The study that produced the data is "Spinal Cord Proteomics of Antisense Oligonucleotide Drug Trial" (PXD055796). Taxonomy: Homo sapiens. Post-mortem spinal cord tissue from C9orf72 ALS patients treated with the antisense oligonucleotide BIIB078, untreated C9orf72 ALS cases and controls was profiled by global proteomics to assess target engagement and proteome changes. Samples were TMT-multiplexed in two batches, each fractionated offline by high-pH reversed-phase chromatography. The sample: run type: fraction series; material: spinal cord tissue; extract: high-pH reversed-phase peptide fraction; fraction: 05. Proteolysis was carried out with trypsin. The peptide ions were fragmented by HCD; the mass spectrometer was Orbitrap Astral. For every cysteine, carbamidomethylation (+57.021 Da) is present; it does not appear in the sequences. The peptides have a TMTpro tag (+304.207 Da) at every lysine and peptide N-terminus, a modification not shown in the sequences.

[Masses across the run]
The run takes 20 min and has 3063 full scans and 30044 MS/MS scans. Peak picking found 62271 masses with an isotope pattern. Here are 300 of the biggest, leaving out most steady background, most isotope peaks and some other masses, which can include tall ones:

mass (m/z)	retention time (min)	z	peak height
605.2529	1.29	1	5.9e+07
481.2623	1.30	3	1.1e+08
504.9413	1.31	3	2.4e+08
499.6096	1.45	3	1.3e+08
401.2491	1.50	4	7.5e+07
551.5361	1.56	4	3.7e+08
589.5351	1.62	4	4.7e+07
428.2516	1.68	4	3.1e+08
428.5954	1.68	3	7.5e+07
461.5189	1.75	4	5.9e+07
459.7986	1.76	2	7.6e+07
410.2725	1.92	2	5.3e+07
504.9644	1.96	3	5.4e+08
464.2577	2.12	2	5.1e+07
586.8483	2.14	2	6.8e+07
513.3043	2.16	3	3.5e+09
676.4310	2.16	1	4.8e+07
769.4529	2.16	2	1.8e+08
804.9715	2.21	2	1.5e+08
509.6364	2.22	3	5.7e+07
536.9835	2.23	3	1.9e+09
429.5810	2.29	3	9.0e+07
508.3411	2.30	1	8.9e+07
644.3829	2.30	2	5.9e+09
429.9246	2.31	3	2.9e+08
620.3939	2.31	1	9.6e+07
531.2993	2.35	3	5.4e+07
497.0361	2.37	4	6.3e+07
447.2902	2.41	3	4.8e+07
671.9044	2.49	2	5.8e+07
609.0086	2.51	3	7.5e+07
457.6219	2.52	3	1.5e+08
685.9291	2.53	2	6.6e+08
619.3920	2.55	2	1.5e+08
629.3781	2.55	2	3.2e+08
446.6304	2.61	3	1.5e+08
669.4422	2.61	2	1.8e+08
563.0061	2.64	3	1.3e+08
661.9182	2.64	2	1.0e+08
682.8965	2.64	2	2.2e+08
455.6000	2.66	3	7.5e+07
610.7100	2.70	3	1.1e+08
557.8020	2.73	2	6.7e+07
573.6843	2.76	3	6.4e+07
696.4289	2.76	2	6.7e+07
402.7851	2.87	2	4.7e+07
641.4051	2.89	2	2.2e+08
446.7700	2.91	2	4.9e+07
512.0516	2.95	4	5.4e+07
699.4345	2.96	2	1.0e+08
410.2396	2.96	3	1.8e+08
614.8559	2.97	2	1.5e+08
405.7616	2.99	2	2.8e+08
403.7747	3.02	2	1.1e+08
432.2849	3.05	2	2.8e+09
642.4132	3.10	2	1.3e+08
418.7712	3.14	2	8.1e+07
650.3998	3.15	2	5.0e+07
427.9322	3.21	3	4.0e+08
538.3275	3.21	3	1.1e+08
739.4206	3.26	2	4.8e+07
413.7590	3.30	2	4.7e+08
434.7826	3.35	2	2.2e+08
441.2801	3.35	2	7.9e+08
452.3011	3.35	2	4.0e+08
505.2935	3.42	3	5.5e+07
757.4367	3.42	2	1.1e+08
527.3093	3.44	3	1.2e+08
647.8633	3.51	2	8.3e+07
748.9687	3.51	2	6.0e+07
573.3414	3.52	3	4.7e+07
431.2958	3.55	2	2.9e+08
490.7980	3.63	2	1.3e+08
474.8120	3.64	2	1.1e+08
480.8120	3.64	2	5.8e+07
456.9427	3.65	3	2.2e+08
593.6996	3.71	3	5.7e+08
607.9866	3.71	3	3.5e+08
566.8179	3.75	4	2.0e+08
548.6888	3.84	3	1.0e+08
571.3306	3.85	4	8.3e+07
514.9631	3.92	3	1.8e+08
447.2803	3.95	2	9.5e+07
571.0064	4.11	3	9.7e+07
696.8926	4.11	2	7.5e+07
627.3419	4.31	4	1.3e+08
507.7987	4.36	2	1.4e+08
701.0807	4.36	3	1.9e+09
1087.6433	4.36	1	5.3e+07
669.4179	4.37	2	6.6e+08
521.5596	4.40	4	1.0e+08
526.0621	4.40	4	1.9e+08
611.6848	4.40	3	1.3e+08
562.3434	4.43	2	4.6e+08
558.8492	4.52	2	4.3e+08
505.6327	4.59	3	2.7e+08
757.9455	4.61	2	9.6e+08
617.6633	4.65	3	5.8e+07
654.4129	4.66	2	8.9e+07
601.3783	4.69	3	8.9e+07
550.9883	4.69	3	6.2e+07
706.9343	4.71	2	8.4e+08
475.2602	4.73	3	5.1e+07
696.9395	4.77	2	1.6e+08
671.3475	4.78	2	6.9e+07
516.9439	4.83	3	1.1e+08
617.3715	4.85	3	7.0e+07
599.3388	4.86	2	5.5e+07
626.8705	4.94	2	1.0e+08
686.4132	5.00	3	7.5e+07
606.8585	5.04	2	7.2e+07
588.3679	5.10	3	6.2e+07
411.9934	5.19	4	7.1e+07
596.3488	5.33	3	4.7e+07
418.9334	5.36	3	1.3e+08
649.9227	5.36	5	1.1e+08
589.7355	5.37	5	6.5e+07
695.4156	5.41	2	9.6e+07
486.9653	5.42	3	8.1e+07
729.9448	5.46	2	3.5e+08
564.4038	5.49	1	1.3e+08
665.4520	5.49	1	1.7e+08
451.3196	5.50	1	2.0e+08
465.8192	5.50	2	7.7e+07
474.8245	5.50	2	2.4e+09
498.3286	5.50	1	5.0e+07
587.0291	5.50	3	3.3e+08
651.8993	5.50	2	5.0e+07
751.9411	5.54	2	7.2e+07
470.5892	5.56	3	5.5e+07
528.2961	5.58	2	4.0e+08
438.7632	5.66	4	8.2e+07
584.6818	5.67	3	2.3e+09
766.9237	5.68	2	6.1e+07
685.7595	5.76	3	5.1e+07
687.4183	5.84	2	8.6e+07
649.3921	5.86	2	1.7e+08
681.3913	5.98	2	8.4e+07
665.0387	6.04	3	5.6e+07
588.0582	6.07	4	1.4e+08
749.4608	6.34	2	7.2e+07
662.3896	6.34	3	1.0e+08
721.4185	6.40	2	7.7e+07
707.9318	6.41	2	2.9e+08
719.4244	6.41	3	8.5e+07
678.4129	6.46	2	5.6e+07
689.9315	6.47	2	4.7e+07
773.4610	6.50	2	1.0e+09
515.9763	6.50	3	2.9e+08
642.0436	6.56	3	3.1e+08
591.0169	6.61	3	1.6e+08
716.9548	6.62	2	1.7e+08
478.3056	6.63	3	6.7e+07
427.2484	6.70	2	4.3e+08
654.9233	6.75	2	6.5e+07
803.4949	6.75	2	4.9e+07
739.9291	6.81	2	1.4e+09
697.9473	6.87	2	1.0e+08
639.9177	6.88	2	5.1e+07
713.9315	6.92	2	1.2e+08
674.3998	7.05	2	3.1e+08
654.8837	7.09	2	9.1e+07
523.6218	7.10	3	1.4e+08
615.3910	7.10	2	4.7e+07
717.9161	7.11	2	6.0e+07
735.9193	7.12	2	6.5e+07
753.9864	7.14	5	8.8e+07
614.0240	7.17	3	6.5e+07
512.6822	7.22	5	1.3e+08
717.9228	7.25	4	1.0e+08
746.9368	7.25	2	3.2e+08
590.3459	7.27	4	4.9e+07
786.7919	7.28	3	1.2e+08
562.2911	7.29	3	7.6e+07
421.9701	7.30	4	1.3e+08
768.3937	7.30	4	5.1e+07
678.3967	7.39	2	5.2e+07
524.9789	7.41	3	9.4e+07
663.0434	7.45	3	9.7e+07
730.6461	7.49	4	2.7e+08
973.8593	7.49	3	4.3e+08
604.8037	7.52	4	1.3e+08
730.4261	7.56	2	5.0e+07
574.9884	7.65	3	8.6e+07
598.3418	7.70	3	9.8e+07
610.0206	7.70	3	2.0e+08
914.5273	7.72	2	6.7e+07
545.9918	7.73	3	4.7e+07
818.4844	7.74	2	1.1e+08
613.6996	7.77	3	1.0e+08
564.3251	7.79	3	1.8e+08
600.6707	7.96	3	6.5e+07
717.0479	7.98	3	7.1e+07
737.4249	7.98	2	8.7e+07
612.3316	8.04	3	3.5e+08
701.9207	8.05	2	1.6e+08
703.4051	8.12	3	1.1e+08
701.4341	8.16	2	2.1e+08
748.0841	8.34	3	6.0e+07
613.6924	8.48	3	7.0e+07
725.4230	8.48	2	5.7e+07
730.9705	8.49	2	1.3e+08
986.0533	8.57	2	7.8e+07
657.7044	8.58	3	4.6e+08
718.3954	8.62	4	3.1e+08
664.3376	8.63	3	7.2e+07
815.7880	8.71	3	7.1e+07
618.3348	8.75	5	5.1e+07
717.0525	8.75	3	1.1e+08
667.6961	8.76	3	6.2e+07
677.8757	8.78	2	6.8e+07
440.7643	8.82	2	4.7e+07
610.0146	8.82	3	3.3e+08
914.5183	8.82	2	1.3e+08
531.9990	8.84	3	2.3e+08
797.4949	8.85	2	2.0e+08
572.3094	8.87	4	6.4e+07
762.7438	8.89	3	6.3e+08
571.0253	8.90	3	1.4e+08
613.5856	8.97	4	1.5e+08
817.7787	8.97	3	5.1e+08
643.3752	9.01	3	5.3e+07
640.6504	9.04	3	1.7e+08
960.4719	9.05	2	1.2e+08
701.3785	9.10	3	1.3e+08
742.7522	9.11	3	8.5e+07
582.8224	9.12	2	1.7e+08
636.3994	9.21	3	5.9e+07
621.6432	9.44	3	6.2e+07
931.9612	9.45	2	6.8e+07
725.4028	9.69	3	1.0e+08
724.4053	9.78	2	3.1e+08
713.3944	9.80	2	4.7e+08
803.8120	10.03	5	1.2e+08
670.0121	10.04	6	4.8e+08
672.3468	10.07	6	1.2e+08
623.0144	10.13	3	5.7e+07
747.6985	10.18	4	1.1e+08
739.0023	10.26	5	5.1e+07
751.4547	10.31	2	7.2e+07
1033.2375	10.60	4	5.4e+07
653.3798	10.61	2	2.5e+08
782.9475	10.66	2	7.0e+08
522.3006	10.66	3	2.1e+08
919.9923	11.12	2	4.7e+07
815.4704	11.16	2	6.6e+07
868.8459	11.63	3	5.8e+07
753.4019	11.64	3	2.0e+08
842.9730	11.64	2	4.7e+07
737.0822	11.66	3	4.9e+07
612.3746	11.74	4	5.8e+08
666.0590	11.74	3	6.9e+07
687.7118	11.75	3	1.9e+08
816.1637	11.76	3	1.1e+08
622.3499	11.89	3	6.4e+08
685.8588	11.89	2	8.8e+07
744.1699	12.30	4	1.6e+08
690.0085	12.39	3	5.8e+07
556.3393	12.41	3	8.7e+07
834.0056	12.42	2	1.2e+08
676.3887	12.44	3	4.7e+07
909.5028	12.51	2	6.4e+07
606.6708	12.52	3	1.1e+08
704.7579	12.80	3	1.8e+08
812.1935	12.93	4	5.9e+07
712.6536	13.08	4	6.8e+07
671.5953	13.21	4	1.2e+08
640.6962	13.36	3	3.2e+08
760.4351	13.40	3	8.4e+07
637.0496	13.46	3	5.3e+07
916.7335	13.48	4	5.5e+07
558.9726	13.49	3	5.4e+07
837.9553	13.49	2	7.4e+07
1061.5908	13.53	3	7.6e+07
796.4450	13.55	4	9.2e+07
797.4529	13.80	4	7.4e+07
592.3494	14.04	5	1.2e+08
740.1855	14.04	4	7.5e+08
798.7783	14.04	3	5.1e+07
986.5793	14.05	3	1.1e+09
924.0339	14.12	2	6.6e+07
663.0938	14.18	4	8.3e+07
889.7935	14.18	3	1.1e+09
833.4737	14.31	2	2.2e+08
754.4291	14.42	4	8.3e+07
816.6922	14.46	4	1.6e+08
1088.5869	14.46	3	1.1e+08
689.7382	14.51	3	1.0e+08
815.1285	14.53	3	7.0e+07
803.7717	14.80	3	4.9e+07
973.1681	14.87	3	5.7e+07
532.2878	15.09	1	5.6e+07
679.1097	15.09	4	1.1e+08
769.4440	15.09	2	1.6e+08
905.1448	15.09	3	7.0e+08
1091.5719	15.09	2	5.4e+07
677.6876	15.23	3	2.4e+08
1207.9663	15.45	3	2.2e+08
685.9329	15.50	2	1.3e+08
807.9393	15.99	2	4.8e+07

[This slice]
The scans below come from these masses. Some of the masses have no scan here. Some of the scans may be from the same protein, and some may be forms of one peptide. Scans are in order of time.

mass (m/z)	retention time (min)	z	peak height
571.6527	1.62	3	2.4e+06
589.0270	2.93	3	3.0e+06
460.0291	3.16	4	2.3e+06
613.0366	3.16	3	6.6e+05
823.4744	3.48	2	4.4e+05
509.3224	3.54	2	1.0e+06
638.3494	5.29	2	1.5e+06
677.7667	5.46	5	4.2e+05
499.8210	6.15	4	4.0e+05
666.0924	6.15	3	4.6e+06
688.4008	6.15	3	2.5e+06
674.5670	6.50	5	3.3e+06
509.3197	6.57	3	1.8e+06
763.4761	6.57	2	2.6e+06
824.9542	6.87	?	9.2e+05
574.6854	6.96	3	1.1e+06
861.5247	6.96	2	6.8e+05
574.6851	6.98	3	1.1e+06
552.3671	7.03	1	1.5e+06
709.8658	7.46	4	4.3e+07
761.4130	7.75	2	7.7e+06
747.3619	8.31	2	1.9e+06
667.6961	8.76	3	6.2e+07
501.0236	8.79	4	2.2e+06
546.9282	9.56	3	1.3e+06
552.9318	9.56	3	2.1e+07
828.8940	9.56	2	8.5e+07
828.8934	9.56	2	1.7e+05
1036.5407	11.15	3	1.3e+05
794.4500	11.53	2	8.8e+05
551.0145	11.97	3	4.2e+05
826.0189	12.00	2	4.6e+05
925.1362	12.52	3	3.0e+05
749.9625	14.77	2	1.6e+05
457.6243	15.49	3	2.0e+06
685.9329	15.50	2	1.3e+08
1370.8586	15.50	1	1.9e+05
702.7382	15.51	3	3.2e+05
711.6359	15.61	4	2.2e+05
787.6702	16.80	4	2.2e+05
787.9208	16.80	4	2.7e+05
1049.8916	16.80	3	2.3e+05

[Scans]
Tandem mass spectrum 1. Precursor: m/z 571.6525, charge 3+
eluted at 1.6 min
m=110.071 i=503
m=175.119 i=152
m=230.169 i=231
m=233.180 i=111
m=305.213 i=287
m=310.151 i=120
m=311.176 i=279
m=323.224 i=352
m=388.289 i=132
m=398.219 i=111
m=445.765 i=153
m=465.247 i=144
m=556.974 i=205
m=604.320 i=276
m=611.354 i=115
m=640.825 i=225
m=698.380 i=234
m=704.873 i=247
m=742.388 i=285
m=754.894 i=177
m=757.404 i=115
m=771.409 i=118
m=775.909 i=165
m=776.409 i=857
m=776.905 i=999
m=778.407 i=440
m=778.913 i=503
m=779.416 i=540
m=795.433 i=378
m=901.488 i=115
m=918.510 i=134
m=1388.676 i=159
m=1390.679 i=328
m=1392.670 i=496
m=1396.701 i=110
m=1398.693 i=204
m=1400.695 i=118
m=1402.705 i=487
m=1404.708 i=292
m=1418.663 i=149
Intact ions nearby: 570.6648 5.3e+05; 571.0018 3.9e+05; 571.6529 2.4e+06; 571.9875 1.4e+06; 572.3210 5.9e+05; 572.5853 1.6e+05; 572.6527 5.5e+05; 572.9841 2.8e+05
Best match: CRPVTPSCK
Chance of being right: 99%
Not ruled out: none found
Protein: Tyrosine-protein kinase JAK1 (JAK1, P23458)
Fragment matches:
305.213: whole tag
311.176: b2++
398.219: y4++
465.247: b1
604.320: b2-NH3
611.354: y2
698.380: y3
778.407: y4-NH3
795.433: y4
901.488: b5-NH3
918.510: b5

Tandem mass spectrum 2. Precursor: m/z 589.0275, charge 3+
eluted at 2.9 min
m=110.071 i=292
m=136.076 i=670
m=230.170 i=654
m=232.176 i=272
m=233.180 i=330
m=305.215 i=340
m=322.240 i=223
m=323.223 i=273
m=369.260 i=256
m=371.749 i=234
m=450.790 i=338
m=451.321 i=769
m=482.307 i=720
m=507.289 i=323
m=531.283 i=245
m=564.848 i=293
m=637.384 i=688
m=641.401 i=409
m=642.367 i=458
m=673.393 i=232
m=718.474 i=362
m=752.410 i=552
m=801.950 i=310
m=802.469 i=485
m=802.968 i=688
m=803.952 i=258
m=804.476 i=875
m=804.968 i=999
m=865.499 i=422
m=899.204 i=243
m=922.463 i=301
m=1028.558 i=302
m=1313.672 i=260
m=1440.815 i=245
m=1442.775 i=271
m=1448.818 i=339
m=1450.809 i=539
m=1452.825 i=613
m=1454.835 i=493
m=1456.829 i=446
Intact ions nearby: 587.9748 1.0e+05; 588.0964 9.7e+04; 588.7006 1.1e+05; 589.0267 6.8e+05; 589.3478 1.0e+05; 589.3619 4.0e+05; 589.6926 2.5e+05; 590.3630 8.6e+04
Best match: KYIDGEK
Chance of being right: 99%
Not ruled out: none found
Protein: Shootin-1 (SHTN1, A0MZ66)
Fragment matches:
136.076: immonium Y
305.215: whole tag
369.260: b1++
450.790: b2++
451.321: y1
564.848: b4++
637.384: y3
752.410: y4
865.499: y5
1028.558: y6

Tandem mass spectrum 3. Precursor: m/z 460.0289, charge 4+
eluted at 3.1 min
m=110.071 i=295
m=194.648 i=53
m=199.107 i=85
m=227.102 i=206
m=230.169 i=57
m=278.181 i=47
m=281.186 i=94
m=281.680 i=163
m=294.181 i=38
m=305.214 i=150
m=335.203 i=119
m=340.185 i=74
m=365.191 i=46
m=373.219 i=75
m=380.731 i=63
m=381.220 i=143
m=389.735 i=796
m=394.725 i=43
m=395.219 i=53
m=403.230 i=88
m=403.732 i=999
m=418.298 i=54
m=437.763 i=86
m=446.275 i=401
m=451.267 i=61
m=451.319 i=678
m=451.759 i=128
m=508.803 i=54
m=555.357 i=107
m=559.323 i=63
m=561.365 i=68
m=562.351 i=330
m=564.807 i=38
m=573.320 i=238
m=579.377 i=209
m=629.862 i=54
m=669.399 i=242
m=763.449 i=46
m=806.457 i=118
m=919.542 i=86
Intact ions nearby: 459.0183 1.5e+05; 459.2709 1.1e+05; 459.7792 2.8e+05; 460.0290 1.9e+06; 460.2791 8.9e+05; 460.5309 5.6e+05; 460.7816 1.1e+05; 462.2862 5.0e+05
Best match: IHNHLPEIQK
Chance of being right: 99%
Not ruled out: none found
Protein: Mitochondrial inner membrane protein OXA1L (OXA1L, Q15070)
Fragment matches:
110.071: immonium H
199.107: int. PE-CO
227.102: int. PE
278.181: b2++
281.680: y2-NH3++
305.214: whole tag
335.203: b3++
340.185: int. LPE
365.191: int. NHL
394.725: b4-H2O++
395.219: b4-NH3++
403.732: b4++
418.298: b1
451.267: b5-H2O++
451.319: y1
451.759: b5-NH3++
508.803: b6++
555.357: b2
561.365: y2-H2O
562.351: y2-NH3
564.807: b7-NH3++
573.320: b7++
579.377: y2
629.862: b8++
669.399: b3
806.457: b4
919.542: b5

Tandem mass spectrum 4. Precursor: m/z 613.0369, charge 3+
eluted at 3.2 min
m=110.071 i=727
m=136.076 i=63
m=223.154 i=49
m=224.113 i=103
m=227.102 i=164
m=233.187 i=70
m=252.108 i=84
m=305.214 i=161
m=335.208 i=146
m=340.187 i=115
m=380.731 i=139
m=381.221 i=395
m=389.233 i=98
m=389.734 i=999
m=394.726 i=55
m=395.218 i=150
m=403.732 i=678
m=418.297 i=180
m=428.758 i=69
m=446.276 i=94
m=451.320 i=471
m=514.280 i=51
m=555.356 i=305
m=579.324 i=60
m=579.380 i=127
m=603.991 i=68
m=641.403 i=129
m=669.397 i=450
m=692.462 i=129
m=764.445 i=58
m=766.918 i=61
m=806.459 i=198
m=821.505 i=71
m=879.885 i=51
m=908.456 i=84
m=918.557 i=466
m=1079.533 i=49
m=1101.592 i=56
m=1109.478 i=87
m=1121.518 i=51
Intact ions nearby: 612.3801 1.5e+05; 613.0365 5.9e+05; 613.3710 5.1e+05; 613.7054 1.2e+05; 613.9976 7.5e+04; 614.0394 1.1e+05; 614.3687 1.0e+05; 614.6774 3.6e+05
Same neutral mass as scan 3, at another charge and at about the same time. Shared peaks include that scan's b1, b2, b3, b4, b4++, y1 and y2.
Best match: IHNHLPEIQK
Chance of being right: 99%
Not ruled out: none found
Protein: Mitochondrial inner membrane protein OXA1L (OXA1L, Q15070)
Fragment matches:
110.071: immonium H
224.113: int. HN-CO
227.102: int. PE
252.108: int. HN
305.214: whole tag
340.187: int. LPE
394.726: b4-H2O++
395.218: b4-NH3++
403.732: b4++
418.297: b1
451.320: y1
555.356: b2
579.380: y2
641.403: a3
669.397: b3
692.462: y3
806.459: b4
821.505: y4
918.557: y5

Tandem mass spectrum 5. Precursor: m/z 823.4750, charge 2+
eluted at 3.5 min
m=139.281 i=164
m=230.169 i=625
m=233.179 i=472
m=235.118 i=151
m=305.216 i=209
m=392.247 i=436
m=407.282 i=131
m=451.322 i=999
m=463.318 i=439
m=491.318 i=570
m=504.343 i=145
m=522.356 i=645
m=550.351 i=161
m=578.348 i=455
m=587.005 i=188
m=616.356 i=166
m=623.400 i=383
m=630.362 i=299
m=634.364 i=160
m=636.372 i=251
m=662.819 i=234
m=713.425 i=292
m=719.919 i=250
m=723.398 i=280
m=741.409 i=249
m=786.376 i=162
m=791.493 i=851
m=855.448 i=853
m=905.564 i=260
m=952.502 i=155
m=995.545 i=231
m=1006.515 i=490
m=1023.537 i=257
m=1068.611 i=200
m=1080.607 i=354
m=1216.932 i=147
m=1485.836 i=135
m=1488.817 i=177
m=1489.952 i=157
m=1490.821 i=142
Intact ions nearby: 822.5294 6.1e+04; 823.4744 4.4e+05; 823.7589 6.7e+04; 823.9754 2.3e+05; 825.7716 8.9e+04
Best match: SVSYNPATAK
Chance of being right: 99%
Not ruled out: none found
Protein: Carbonic anhydrase 1 (CA1, P00915)
Fragment matches:
305.216: whole tag
392.247: b1
451.322: y1
463.318: a2
491.318: b2
504.343: y2-H2O
522.356: y2
550.351: a3
578.348: b3
623.400: y3
723.398: b4-H2O
741.409: b4
791.493: y5
855.448: b5
952.502: b6
995.545: a7
1006.515: b7-NH3
1023.537: b7
1068.611: y7

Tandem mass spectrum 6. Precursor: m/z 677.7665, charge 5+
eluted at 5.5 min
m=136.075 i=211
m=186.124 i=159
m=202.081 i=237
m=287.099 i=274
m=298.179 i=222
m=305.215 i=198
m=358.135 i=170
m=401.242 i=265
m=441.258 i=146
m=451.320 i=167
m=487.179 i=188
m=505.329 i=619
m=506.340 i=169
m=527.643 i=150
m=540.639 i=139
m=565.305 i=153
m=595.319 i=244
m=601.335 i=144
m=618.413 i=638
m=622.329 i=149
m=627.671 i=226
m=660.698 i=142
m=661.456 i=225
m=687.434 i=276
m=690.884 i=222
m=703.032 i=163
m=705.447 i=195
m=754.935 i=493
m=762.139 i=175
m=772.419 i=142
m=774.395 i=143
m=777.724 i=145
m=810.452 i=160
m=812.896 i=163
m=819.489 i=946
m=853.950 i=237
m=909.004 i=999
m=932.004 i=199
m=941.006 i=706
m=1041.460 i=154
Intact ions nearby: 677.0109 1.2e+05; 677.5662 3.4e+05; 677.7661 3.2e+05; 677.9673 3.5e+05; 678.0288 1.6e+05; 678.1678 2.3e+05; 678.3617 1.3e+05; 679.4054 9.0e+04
Best match: SLLSNVEGDNAVPM(+15.99)QHNNRPTQPLK as its M+1 isotope
Chance of being right: 75%
Not ruled out: SLLSNVEGDNAVP(+15.99)MQHNNRPTQPLK as its M+1 isotope [10%]
Too few site-determining ions to place the modification firmly.
Protein: Carbonic anhydrase 1 (CA1, P00915)
Fragment matches, taking the likeliest candidate:
202.081: int. SN
287.099: int. GDN
305.215: whole tag
358.135: int. GDNA
451.320: y1
505.329: b2
595.319: y12+++
618.413: b3
627.671: y13+++
660.698: y14+++
661.456: y3
687.434: b4-H2O
705.447: b4
754.935: y10++
810.452: y11-NH3++
819.489: b5
909.004: y13-CH4SO++
932.004: y13-H2O++
941.006: y13++

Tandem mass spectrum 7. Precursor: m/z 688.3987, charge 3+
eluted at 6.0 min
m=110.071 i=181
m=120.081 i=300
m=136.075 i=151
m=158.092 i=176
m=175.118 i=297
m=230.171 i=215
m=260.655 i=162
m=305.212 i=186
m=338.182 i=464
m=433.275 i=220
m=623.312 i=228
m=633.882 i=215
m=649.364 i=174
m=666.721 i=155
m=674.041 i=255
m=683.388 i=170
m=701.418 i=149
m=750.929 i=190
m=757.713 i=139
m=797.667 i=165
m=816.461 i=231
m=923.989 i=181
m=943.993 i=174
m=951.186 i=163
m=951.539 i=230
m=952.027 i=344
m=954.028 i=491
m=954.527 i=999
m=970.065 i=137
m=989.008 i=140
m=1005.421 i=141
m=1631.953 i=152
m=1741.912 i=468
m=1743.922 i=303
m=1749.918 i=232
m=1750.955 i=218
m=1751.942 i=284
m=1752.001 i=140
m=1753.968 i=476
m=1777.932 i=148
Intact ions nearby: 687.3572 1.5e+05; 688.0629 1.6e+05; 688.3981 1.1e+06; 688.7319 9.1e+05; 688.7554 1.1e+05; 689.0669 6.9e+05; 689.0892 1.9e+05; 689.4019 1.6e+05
Best match: QSFVLKEGVEYR
Chance of being right: 90%
Not ruled out: none found
Protein: Rho GDP-dissociation inhibitor 1 (ARHGDIA, P52565)
Fragment matches:
120.081: immonium F
136.075: immonium Y
158.092: y1-NH3
175.118: y1
305.212: whole tag
338.182: y2
433.275: b1
623.312: y5
649.364: y8++

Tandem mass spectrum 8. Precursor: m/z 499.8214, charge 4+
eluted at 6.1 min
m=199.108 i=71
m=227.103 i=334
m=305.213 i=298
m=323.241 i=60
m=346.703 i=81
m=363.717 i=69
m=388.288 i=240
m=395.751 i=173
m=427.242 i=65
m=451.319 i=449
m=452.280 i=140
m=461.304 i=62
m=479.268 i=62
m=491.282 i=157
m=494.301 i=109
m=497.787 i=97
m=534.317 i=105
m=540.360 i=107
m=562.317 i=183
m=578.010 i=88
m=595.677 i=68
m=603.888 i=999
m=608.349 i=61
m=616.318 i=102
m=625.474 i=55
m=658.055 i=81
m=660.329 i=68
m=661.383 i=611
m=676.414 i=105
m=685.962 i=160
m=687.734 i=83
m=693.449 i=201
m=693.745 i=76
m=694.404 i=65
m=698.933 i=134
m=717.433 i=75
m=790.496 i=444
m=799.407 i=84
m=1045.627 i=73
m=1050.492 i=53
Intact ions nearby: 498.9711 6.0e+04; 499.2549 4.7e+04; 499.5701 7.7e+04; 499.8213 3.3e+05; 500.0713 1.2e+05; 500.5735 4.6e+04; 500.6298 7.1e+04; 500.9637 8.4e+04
Best match: EGAVLKPELK
Chance of being right: 99%
Not ruled out: none found
Protein: Proteasome adapter and scaffold protein ECM29 (ECPAS, Q5VYK3)
Fragment matches:
199.108: int. PE-CO
227.103: int. PE
305.213: whole tag
395.751: y4++
451.319: y1
491.282: b2
534.317: a3
562.317: b3
603.888: b6++
661.383: b4
676.414: y3-NH3
693.449: y3
790.496: y4

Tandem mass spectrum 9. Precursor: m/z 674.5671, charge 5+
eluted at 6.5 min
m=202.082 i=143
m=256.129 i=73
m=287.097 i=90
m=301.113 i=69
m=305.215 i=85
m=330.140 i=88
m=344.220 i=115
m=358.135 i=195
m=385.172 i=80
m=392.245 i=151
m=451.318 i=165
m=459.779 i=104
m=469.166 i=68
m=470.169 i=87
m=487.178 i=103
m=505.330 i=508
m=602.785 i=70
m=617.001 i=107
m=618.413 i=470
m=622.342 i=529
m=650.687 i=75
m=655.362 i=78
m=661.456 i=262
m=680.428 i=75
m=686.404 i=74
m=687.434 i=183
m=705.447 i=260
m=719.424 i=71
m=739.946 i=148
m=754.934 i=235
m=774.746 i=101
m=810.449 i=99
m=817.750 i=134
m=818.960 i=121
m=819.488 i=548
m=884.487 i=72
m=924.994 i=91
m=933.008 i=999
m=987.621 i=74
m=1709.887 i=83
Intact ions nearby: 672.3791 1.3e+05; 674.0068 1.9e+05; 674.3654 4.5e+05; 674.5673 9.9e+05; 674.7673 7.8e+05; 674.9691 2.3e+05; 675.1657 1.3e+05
Best match: SLLSNVEGDNAVPMQHNNRPTQPLK as its M+1 isotope
Chance of being right: 98%
Not ruled out: none found
Protein: Carbonic anhydrase 1 (CA1, P00915)
Fragment matches:
202.082: int. SN
287.097: int. GDN
301.113: int. DNA
305.215: whole tag
358.135: int. GDNA
392.245: b1
451.318: y1
505.330: b2
618.413: b3
622.342: y13+++
655.362: y14+++
661.456: y3
686.404: y9++
687.434: b4-H2O
705.447: b4
754.934: y10++
810.449: y11-NH3++
818.960: y11++
819.488: b5
884.487: y12++
933.008: y13++
987.621: y6

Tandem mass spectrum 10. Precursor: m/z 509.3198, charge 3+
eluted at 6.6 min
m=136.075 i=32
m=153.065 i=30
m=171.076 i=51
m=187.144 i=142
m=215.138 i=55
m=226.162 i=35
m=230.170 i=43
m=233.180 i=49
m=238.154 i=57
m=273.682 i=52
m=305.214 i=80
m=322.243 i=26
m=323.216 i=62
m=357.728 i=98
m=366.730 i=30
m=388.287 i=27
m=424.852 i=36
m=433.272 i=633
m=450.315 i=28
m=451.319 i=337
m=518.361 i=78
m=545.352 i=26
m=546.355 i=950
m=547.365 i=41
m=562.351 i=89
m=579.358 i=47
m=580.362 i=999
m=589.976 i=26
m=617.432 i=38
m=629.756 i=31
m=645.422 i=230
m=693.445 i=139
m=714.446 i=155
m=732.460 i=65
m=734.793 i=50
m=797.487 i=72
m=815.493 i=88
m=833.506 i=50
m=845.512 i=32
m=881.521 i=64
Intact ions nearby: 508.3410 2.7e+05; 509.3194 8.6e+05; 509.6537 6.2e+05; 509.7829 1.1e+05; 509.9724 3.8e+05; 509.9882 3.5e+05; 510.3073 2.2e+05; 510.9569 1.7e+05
Best match: QLVSTLEK
Chance of being right: 99%
Not ruled out: none found
Protein: Myosin-14 (MYH14, Q7Z406)
Fragment matches:
187.144: int. TL-CO
215.138: int. TL
226.162: y1++
305.214: whole tag
433.272: b1
451.319: y1
518.361: a2
546.355: b2
562.351: y2-H2O
580.362: y2
617.432: a3
645.422: b3
693.445: y3
714.446: b4-H2O
732.460: b4
815.493: b5-H2O
833.506: b5
881.521: y5

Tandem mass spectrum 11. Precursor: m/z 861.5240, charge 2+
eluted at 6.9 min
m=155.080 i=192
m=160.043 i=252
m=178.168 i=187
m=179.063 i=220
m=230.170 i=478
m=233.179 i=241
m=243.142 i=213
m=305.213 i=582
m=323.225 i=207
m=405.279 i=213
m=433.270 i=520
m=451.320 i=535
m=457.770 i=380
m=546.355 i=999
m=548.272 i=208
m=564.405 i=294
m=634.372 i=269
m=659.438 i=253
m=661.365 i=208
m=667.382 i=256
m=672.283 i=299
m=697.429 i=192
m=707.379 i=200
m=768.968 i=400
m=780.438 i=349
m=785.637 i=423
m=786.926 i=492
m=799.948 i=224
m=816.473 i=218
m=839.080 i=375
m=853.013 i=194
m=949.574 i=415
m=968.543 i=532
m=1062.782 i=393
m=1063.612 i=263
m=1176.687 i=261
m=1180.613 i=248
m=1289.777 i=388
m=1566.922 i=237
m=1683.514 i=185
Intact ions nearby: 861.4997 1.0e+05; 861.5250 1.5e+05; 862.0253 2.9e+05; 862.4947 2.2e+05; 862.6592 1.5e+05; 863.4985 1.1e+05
Best match: QLLGGAGEQLK
Chance of being right: 99%
Not ruled out: none found
Protein: Myosin-14 (MYH14, Q7Z406)
Fragment matches:
305.213: whole tag
405.279: a1
433.270: b1
451.320: y1
546.355: b2
564.405: y2
659.438: b3
853.013: parent-NH3++
949.574: y6
1063.612: y8
1176.687: y9
1289.777: y10

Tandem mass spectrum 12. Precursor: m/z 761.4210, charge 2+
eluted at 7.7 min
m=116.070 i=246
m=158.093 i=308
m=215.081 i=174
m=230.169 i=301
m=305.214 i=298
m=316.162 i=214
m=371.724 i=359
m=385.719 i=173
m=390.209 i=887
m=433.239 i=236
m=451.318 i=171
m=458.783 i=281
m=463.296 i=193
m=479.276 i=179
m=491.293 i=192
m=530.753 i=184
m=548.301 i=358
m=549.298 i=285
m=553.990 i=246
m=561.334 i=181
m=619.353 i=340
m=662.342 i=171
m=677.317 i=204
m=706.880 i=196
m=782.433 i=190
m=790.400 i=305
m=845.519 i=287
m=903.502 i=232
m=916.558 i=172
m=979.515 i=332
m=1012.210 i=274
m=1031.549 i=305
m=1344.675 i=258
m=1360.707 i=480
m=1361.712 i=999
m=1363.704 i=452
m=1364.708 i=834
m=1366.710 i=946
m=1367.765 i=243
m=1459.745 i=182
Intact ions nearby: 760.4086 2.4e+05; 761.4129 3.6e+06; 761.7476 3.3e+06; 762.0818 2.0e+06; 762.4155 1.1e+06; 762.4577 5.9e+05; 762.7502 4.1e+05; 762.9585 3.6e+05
Best match: WQLLASEGSAR
Chance of being right: 99%
Not ruled out: none found
Protein: Cytochrome P450 4F3 (CYP4F3, Q08477)
Fragment matches:
158.093: y1-NH3
305.214: whole tag
316.162: y3-NH3
390.209: y4
463.296: a1
491.293: b1
619.353: b2
677.317: y7
790.400: y8
845.519: b4
903.502: y9
916.558: b5
1031.549: y10

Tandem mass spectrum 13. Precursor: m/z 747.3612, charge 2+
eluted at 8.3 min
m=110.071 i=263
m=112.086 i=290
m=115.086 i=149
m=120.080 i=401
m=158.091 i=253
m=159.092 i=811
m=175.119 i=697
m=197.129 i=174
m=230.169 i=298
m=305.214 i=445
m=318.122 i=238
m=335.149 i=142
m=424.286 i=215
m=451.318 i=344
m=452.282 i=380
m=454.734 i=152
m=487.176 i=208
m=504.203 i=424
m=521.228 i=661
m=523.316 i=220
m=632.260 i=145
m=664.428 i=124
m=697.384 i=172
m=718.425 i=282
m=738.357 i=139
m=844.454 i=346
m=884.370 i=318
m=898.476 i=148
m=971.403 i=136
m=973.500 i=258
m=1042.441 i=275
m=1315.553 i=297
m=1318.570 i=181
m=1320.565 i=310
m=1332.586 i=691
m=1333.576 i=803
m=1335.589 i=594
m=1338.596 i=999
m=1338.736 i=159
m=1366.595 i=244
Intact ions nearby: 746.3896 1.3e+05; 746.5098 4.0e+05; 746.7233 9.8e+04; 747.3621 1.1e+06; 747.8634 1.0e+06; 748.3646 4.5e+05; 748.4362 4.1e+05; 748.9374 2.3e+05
Best match: FASSFEWCR
Chance of being right: 99%
Not ruled out: none found
Protein: F-box only protein 2 (FBXO2, Q9UK22)
Fragment matches:
112.086: immonium R-NH3
120.080: immonium F
158.091: y1-NH3
159.092: immonium W
175.119: y1
305.214: whole tag
318.122: y2-NH3
335.149: y2
424.286: a1
452.282: b1
504.203: y3-NH3
521.228: y3
523.316: b2
632.260: y4-H2O
697.384: b4
738.357: parent-H2O++
844.454: b5
884.370: y6
971.403: y7
973.500: b6
1042.441: y8

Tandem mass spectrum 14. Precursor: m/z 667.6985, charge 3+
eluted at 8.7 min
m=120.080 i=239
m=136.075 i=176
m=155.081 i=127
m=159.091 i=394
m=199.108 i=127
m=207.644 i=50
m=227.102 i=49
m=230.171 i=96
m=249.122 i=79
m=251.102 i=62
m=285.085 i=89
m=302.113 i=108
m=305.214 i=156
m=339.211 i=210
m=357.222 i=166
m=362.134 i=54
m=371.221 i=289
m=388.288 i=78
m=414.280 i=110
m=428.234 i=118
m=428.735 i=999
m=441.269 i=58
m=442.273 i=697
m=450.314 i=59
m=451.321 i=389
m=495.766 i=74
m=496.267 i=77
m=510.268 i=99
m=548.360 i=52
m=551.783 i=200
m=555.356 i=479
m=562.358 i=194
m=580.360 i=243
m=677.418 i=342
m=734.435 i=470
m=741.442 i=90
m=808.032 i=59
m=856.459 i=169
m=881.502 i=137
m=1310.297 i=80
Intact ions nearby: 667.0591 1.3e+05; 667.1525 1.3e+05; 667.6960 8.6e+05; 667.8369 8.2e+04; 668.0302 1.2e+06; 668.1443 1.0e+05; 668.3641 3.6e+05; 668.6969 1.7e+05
Best match: HLWDYTFGPEK
Chance of being right: 99%
Not ruled out: none found
Protein: Actin-related protein 2 (ACTR2, P61160)
Fragment matches:
120.080: immonium F
136.075: immonium Y
155.081: int. GP
159.091: immonium W
199.108: int. PE-CO
227.102: int. PE
249.122: int. TF
302.113: int. WD
305.214: whole tag
339.211: y3++
371.221: b3++
414.280: a1
428.735: b4++
442.273: b1
451.321: y1
510.268: b5++
551.783: b6-H2O++
555.356: b2
562.358: y2-H2O
580.360: y2
677.418: y3
734.435: y4
741.442: b3
856.459: b4
881.502: y5

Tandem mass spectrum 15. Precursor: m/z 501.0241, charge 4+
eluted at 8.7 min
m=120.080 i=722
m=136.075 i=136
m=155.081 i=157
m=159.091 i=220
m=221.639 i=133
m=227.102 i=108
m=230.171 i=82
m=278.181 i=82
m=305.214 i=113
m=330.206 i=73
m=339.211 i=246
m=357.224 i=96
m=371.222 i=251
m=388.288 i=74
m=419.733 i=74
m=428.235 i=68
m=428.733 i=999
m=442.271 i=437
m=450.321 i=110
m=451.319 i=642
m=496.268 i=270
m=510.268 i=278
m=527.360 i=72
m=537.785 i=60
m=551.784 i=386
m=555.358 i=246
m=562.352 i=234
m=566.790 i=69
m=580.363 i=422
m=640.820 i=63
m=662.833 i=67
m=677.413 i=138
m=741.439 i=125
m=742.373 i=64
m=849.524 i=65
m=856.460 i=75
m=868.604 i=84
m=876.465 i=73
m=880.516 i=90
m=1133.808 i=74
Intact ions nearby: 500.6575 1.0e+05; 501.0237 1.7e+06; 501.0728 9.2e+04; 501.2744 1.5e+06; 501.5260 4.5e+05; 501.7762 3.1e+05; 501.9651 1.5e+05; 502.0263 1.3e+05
Same neutral mass as scan 14, in a different charge state and at about the same time. Shared peaks include scan 14's b3++, b4, b4++, b5++, y1, y2, y3 and y3++.
Best match: HLWDYTFGPEK
Chance of being right: 99%
Not ruled out: none found
Protein: Actin-related protein 2 (ACTR2, P61160)
Fragment matches:
120.080: immonium F
136.075: immonium Y
155.081: int. GP
159.091: immonium W
221.639: b1++
227.102: int. PE
278.181: b2++
305.214: whole tag
330.206: y3-H2O++
339.211: y3++
371.222: b3++
419.733: b4-H2O++
428.733: b4++
442.271: b1
451.319: y1
510.268: b5++
527.360: a2
551.784: b6-H2O++
555.358: b2
562.352: y2-H2O
580.363: y2
662.833: b8++
677.413: y3
741.439: b3
856.460: b4

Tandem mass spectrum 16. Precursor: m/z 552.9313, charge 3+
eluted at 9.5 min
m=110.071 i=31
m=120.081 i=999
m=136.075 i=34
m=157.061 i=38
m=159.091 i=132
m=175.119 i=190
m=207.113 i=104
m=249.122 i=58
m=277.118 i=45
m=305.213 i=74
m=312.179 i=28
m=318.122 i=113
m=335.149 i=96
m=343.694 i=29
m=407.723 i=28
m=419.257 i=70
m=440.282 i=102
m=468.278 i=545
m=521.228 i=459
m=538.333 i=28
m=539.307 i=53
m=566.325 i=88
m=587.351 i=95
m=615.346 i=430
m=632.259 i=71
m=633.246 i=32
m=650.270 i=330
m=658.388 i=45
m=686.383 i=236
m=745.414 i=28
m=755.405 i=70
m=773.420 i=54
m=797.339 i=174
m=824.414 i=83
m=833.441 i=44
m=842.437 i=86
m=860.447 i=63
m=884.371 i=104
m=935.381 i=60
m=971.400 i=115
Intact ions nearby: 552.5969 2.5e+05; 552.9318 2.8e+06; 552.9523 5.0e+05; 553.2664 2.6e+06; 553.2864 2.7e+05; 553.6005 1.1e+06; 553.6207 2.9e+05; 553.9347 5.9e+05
Compared with scan 13, the neutral mass is about 163.06 Da heavier. The peaks in common include scan 13's y1, y2, y3, y6 and y7. Moved by the same mass: scan 13's b1 to 615.346 (b2 here), b2 to 686.383 (b3 here), b4 to 860.447 (b5 here).
Best match: YFASSFEWCR
Chance of being right: 99%
Not ruled out: none found
Protein: F-box only protein 2 (FBXO2, Q9UK22)
Fragment matches:
120.081: immonium F
136.075: immonium Y
159.091: immonium W
175.119: y1
249.122: int. FE-CO
277.118: int. FE
305.213: whole tag
318.122: y2-NH3
335.149: y2
440.282: a1
468.278: b1
521.228: y3
587.351: a2
615.346: b2
632.259: y4-H2O
633.246: y4-NH3
650.270: y4
658.388: a3
686.383: b3
745.414: a4
755.405: b4-H2O
773.420: b4
797.339: y5
842.437: b5-H2O
860.447: b5
884.371: y6
971.400: y7

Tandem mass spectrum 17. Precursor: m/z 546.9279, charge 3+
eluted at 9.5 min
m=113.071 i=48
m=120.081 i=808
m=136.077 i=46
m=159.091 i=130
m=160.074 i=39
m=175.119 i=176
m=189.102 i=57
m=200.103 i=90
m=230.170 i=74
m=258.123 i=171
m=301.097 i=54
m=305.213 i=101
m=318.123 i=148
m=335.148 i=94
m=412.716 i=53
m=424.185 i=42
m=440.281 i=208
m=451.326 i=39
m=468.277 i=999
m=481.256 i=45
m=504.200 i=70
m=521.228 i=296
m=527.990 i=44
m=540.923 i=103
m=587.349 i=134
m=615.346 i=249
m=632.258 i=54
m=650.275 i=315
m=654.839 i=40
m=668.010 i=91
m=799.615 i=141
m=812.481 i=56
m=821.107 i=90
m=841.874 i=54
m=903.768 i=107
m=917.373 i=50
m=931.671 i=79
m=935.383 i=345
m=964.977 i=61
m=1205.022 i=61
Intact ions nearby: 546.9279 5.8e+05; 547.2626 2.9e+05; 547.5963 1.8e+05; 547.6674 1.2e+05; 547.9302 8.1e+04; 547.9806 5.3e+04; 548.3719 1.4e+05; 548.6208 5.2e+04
Best match: YFAS(-18.01)SFEWCR
Chance of being right: 40%
Not ruled out: YFASS(-18.01)FEWCR [40%]
Too few site-determining ions to place the modification firmly.
Protein: F-box only protein 2 (FBXO2, Q9UK22)
Fragment matches, taking the likeliest candidate:
120.081: immonium F
136.077: immonium Y
159.091: immonium W
175.119: y1
305.213: whole tag
318.123: y2-NH3
335.148: y2
440.281: a1
468.277: b1
504.200: y3-NH3
521.228: y3
540.923: parent-H2O+++
587.349: a2
615.346: b2
632.258: y4-H2O
650.275: y4
935.383: y7-H2O

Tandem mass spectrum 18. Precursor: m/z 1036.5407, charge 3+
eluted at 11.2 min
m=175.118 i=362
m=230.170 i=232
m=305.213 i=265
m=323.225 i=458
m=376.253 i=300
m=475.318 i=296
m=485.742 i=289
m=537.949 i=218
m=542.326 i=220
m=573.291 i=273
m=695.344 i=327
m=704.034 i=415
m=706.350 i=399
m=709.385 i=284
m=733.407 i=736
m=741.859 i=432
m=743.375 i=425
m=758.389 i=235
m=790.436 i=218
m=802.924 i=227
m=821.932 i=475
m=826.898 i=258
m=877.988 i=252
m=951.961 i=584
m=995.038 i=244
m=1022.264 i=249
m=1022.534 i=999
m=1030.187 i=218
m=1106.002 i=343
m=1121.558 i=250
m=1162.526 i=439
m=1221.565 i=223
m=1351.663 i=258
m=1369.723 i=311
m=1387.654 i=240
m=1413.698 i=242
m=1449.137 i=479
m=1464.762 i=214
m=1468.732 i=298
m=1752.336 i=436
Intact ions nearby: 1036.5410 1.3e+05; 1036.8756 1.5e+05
Best match: CQFFTYSLLPEDCKEEK as its M+1 isotope
Chance of being right: 40%
Not ruled out: AEKSSTDFRDCTLQQLQQSTR [20%]
More than one sequence is compatible with the scan.
Protein: Plasma kallikrein (KLKB1, P03952), if the peptide is right
Fragment matches, taking the likeliest candidate:
305.213: whole tag
821.932: y8++
1030.187: parent-H2O+++
1221.565: b7-NH3
1351.663: b8
1464.762: b9

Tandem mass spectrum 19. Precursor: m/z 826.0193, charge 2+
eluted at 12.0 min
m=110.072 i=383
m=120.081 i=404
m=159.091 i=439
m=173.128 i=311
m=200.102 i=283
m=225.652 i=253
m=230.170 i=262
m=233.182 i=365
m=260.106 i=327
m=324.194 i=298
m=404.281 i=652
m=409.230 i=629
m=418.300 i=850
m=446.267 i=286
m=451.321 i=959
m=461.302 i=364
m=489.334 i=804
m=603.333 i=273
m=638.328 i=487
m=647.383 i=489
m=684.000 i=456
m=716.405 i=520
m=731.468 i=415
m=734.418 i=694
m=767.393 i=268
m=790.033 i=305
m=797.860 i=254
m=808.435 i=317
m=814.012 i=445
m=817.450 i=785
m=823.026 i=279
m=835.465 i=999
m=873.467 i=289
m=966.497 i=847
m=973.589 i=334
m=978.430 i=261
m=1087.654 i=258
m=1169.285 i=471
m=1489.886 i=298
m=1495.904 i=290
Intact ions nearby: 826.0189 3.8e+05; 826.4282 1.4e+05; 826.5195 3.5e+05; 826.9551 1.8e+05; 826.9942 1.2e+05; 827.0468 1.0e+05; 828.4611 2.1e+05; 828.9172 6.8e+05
Best match: LAIELENLK
Chance of being right: 99%
Not ruled out: none found
Protein: Shootin-1 (SHTN1, A0MZ66)
Fragment matches:
418.300: b1
451.321: y1
489.334: b2
731.468: b4
973.589: b6

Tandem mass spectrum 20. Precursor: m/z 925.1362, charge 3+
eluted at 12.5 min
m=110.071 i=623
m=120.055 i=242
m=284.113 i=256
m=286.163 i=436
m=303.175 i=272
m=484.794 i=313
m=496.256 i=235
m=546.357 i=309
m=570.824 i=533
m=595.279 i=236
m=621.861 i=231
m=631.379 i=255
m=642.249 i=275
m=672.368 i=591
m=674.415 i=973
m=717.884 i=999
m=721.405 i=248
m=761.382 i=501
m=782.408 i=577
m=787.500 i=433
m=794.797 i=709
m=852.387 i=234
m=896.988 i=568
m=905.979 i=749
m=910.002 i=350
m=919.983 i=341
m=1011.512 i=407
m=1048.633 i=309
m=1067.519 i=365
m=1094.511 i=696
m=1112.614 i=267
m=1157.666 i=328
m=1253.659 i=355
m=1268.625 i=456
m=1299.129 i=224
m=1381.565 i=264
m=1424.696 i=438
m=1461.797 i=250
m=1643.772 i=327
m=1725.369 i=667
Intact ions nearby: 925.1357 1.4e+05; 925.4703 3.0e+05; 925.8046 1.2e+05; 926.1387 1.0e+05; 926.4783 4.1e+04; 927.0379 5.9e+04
Best match: LQQLFNHTM(+15.99)FVLEQEEYQR
Chance of being right: 90%
Not ruled out: none found
Protein: Myosin-14 (MYH14, Q7Z406)
Fragment matches:
110.071: immonium H
303.175: y2
546.357: b2
595.279: y4
674.415: b3
782.408: b10-NH3++
787.500: b4
852.387: y6
896.988: b12++
1094.511: y8

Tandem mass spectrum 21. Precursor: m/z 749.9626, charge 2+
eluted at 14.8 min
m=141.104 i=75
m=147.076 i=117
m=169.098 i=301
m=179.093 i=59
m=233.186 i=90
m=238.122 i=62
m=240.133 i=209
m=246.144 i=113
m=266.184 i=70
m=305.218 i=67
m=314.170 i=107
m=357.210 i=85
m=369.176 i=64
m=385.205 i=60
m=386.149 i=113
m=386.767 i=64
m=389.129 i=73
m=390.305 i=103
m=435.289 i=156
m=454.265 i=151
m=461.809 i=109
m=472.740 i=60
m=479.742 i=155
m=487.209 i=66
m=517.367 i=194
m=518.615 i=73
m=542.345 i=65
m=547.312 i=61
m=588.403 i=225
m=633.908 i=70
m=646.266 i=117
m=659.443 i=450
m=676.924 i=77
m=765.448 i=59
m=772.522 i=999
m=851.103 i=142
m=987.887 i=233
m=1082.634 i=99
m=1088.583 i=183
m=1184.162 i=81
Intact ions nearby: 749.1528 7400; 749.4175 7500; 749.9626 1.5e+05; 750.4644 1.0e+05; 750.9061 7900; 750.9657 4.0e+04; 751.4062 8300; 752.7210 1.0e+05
Best match: VLAALPAAELVQ
Chance of being right: 99%
Not ruled out: none found
Protein: F-box only protein 2 (FBXO2, Q9UK22)
Fragment matches:
147.076: y1
240.133: int. PAA
246.144: y2
314.170: int. AEL
369.176: int. PAAE
385.205: int. AAEL
517.367: b2
588.403: b3
659.443: b4
772.522: b5

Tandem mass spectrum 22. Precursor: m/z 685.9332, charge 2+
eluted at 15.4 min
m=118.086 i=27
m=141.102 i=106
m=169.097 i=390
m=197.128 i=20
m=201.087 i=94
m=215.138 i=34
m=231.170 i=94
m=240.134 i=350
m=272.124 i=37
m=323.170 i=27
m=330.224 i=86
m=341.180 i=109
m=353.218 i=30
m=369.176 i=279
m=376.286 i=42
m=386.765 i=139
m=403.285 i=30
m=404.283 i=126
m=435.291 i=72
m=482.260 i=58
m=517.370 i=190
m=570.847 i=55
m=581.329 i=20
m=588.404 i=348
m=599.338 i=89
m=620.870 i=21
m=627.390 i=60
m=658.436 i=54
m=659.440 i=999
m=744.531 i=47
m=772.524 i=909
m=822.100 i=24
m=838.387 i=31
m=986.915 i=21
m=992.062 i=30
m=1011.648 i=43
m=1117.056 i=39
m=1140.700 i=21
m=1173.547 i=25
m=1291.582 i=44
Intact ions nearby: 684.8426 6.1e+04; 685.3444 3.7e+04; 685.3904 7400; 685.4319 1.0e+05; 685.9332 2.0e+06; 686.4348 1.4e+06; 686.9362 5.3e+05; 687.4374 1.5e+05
Against scan 21, the neutral mass is about 128.06 Da lighter. Recurring here: that scan's b2, b3, b4 and b5. Moved by the same mass: scan 21's y2 to 118.086 (y1 here).
Best match: VLAALPAAELV
Chance of being right: 99%
Not ruled out: none found
Protein: F-box only protein 2 (FBXO2, Q9UK22)
Fragment matches:
118.086: y1
141.102: int. PA-CO
169.097: int. PA
201.087: int. AE
231.170: y2
240.134: int. PAA
272.124: int. AAE
353.218: int. AALP
369.176: int. PAAE
376.286: a1
404.283: b1
482.260: int. PAAEL
517.370: b2
581.329: y6-H2O
588.404: b3
599.338: y6
659.440: b4
744.531: a5
772.524: b5
1011.648: b8
1140.700: b9

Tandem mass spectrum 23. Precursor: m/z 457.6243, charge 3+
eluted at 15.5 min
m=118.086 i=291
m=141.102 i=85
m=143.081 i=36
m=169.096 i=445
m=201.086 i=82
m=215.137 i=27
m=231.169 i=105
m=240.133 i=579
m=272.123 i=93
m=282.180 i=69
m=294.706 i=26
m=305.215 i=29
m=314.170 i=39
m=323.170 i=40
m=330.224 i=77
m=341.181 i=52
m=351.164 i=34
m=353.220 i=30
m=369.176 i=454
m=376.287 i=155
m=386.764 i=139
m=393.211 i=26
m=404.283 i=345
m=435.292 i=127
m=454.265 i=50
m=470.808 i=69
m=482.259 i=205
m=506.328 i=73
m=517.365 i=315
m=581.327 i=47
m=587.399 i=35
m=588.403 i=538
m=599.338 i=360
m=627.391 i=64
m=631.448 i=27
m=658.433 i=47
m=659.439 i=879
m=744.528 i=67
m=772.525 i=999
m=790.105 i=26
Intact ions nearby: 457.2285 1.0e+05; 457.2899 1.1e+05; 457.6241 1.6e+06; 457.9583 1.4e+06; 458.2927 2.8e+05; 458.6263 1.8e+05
The same neutral mass as scan 22, in a different charge state and at about the same time. Recurring here: scan 22's b1, b2, b3, b4, b5, y1, y2 and y6.
Best match: VLAALPAAELV
Chance of being right: 99%
Not ruled out: none found
Protein: F-box only protein 2 (FBXO2, Q9UK22)
Fragment matches:
118.086: y1
141.102: int. PA-CO
143.081: int. AA
169.096: int. PA
201.086: int. AE
231.169: y2
240.133: int. PAA
272.123: int. AAE
282.180: int. ALP
305.215: whole tag
314.170: int. AEL
353.220: int. AALP
369.176: int. PAAE
376.287: a1
404.283: b1
482.259: int. PAAEL
517.365: b2
581.327: y6-H2O
588.403: b3
599.338: y6
631.448: a4
659.439: b4
744.528: a5
772.525: b5

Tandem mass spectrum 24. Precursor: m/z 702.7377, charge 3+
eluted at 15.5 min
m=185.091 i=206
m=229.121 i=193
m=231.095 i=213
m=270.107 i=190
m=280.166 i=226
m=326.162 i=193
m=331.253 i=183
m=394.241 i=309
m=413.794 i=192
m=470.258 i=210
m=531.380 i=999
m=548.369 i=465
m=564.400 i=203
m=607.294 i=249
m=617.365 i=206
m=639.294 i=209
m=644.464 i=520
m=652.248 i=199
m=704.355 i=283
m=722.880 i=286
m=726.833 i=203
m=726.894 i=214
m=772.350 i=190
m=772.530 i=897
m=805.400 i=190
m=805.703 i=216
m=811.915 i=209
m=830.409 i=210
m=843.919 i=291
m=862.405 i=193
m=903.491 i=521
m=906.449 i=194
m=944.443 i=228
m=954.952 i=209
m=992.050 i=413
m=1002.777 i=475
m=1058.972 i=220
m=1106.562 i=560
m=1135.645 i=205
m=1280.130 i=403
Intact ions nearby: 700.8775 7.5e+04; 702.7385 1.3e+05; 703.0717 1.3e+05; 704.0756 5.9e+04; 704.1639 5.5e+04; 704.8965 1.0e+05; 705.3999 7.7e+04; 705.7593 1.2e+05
Best match: LLLQVESLTTELSAER
Chance of being right: 90%
Not ruled out: none found
Protein: Myosin-14 (MYH14, Q7Z406)
Fragment matches:
470.258: int. LQVE
531.380: b2
644.464: b3
704.355: y6
805.400: y7
906.449: y8
1106.562: y10

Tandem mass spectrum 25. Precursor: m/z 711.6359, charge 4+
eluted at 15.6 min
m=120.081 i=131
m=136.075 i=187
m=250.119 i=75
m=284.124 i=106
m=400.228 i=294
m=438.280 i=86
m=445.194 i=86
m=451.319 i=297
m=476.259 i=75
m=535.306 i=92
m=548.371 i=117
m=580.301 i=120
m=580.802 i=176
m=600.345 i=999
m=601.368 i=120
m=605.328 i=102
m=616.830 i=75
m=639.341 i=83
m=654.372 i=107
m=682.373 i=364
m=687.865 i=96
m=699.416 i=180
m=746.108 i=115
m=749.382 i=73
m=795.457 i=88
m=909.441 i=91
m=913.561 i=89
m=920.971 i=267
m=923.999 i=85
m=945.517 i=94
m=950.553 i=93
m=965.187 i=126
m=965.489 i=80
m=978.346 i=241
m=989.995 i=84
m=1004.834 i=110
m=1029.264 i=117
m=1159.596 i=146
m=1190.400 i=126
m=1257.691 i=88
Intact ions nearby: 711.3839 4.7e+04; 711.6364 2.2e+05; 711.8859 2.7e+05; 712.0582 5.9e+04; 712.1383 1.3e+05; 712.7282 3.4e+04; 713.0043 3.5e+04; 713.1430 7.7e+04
Best match: TEFLSNYLTNVDDITLVPGTLGR as its M+1 isotope
Chance of being right: 90%
Not ruled out: none found
Protein: Autotaxin (ENPP2, Q13822)
Fragment matches:
120.081: immonium F
136.075: immonium Y
445.194: int. DDIT
535.306: b2
600.345: y6
654.372: a3
682.373: b3
699.416: y7
795.457: b4
923.999: y17++
1159.596: b7

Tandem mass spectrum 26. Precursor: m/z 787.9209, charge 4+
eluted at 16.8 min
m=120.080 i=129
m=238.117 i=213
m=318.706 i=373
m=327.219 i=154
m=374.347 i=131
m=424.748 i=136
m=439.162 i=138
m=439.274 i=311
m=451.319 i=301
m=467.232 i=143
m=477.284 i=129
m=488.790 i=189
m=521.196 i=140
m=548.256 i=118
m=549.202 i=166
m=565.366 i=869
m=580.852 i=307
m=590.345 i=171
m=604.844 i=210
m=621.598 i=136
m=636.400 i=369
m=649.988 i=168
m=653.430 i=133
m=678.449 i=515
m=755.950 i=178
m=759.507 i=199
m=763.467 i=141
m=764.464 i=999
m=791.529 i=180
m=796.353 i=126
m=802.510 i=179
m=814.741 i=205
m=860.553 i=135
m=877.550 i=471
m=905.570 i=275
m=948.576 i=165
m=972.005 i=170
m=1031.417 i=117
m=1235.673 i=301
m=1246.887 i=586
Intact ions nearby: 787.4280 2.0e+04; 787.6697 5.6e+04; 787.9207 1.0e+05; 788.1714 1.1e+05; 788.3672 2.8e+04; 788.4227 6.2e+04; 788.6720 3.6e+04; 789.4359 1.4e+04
Best match: LFAQLAGDDMEVSATELM(+15.99)NILNK as its M+1 isotope
Chance of being right: 55%
Not ruled out: LFAQLAGDDM(+15.99)EVSATELMNILNK as its M+1 isotope [35%]
Too few site-determining ions to place the modification firmly.
Protein: Calpain small subunit 1 (CAPNS1, P04632)
Fragment matches, taking the likeliest candidate:
120.080: immonium F
451.319: y1
565.366: b2
636.400: b3
678.449: y3
764.464: b4
791.529: y4
877.550: b5
905.570: y5
948.576: b6
1235.673: b9

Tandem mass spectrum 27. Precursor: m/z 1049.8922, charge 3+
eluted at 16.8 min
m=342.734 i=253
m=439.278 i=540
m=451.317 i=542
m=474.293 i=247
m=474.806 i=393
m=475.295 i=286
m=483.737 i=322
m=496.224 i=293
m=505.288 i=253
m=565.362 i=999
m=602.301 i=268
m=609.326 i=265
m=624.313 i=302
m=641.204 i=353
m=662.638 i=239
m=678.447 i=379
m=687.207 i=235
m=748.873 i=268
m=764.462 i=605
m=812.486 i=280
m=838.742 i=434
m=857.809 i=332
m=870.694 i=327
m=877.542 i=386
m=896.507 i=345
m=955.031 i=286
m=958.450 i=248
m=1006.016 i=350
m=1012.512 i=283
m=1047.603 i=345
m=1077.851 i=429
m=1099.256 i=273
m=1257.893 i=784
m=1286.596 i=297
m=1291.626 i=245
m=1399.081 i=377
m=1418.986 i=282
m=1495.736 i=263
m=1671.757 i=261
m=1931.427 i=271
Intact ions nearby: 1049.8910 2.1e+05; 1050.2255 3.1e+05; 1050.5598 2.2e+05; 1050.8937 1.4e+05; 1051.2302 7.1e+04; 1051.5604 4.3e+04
Best match: LFAQLAGDDMEVSATELM(+15.99)NILNK
Chance of being right: 85%
Not ruled out: none found
Protein: Calpain small subunit 1 (CAPNS1, P04632)
Fragment matches:
451.317: y1
565.362: b2
678.447: y3
764.462: b4
877.542: b5
1006.016: y15-NH3++
1495.736: b11

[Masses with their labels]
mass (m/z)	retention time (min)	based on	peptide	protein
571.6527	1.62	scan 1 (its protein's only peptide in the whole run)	CRPVTPSCK	JAK1 (rests on one peptide)
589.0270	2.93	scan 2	KYIDGEK	SHTN1
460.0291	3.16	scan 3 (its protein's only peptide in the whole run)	IHNHLPEIQK	OXA1L (rests on one peptide)
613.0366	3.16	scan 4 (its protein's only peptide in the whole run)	IHNHLPEIQK	OXA1L (rests on one peptide)
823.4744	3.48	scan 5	SVSYNPATAK	CA1
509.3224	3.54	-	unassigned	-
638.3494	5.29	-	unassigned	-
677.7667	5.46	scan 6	SLLSNVEGDNAVPM(+15.99)QHNNRPTQPLK as its M+1 isotope (site uncertain)	CA1
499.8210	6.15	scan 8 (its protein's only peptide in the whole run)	EGAVLKPELK	ECPAS (rests on one peptide)
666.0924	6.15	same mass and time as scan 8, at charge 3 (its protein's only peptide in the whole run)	EGAVLKPELK	ECPAS (rests on one peptide)
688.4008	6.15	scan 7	QSFVLKEGVEYR	ARHGDIA
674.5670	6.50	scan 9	SLLSNVEGDNAVPMQHNNRPTQPLK as its M+1 isotope	CA1
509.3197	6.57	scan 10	QLVSTLEK	MYH14
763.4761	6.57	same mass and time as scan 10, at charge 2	QLVSTLEK	MYH14
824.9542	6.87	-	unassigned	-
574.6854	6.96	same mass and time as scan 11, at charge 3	QLLGGAGEQLK	MYH14
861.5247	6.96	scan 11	QLLGGAGEQLK	MYH14
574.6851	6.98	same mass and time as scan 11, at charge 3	QLLGGAGEQLK	MYH14
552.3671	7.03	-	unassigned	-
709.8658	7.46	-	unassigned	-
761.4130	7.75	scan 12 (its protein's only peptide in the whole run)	WQLLASEGSAR	CYP4F3 (rests on one peptide)
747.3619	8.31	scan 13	FASSFEWCR	FBXO2
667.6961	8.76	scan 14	HLWDYTFGPEK	ACTR2
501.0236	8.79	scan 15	HLWDYTFGPEK	ACTR2
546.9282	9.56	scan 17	YFAS(-18.01)SFEWCR (site uncertain)	FBXO2
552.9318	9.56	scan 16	YFASSFEWCR	FBXO2
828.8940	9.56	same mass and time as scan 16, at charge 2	YFASSFEWCR	FBXO2
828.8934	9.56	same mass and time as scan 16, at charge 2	YFASSFEWCR	FBXO2
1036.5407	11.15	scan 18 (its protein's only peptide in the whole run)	CQFFTYSLLPEDCKEEK as its M+1 isotope (only a guess)	KLKB1, if the peptide is right (rests on one peptide)
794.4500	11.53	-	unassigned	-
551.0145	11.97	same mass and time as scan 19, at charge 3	LAIELENLK	SHTN1
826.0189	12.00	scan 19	LAIELENLK	SHTN1
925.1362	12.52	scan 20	LQQLFNHTM(+15.99)FVLEQEEYQR	MYH14
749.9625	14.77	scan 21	VLAALPAAELVQ	FBXO2
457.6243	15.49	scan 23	VLAALPAAELV	FBXO2
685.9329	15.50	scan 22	VLAALPAAELV	FBXO2
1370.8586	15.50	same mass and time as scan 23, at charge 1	VLAALPAAELV	FBXO2
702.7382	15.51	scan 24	LLLQVESLTTELSAER	MYH14
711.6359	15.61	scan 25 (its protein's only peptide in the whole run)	TEFLSNYLTNVDDITLVPGTLGR as its M+1 isotope	ENPP2 (rests on one peptide)
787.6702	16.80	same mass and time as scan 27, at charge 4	LFAQLAGDDMEVSATELM(+15.99)NILNK	CAPNS1
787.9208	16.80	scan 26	LFAQLAGDDMEVSATELM(+15.99)NILNK as its M+1 isotope (site uncertain)	CAPNS1
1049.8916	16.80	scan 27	LFAQLAGDDMEVSATELM(+15.99)NILNK	CAPNS1

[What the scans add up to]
- Scans 2 and 19: 2 peptides of Shootin-1 (SHTN1, A0MZ66). These scans cover residues 161-169 and 568-574 of its 631 residues.
- Scans 5, 6 and 9: 2 peptides of Carbonic anhydrase 1 (CA1, P00915). These scans cover residues 49-58 and 229-253 of its 261 residues.
- Scans 10, 11, 20 and 24: 4 peptides of Myosin-14 (MYH14, Q7Z406). These scans cover residues 306-316, 502-520, 1458-1465 and 1779-1794 of its 1995 residues.
- Scans 13, 16, 17, 21, 22 and 23: 4 peptides of F-box only protein 2 (FBXO2, Q9UK22). These scans cover residues 58-69 and 168-177 of its 296 residues.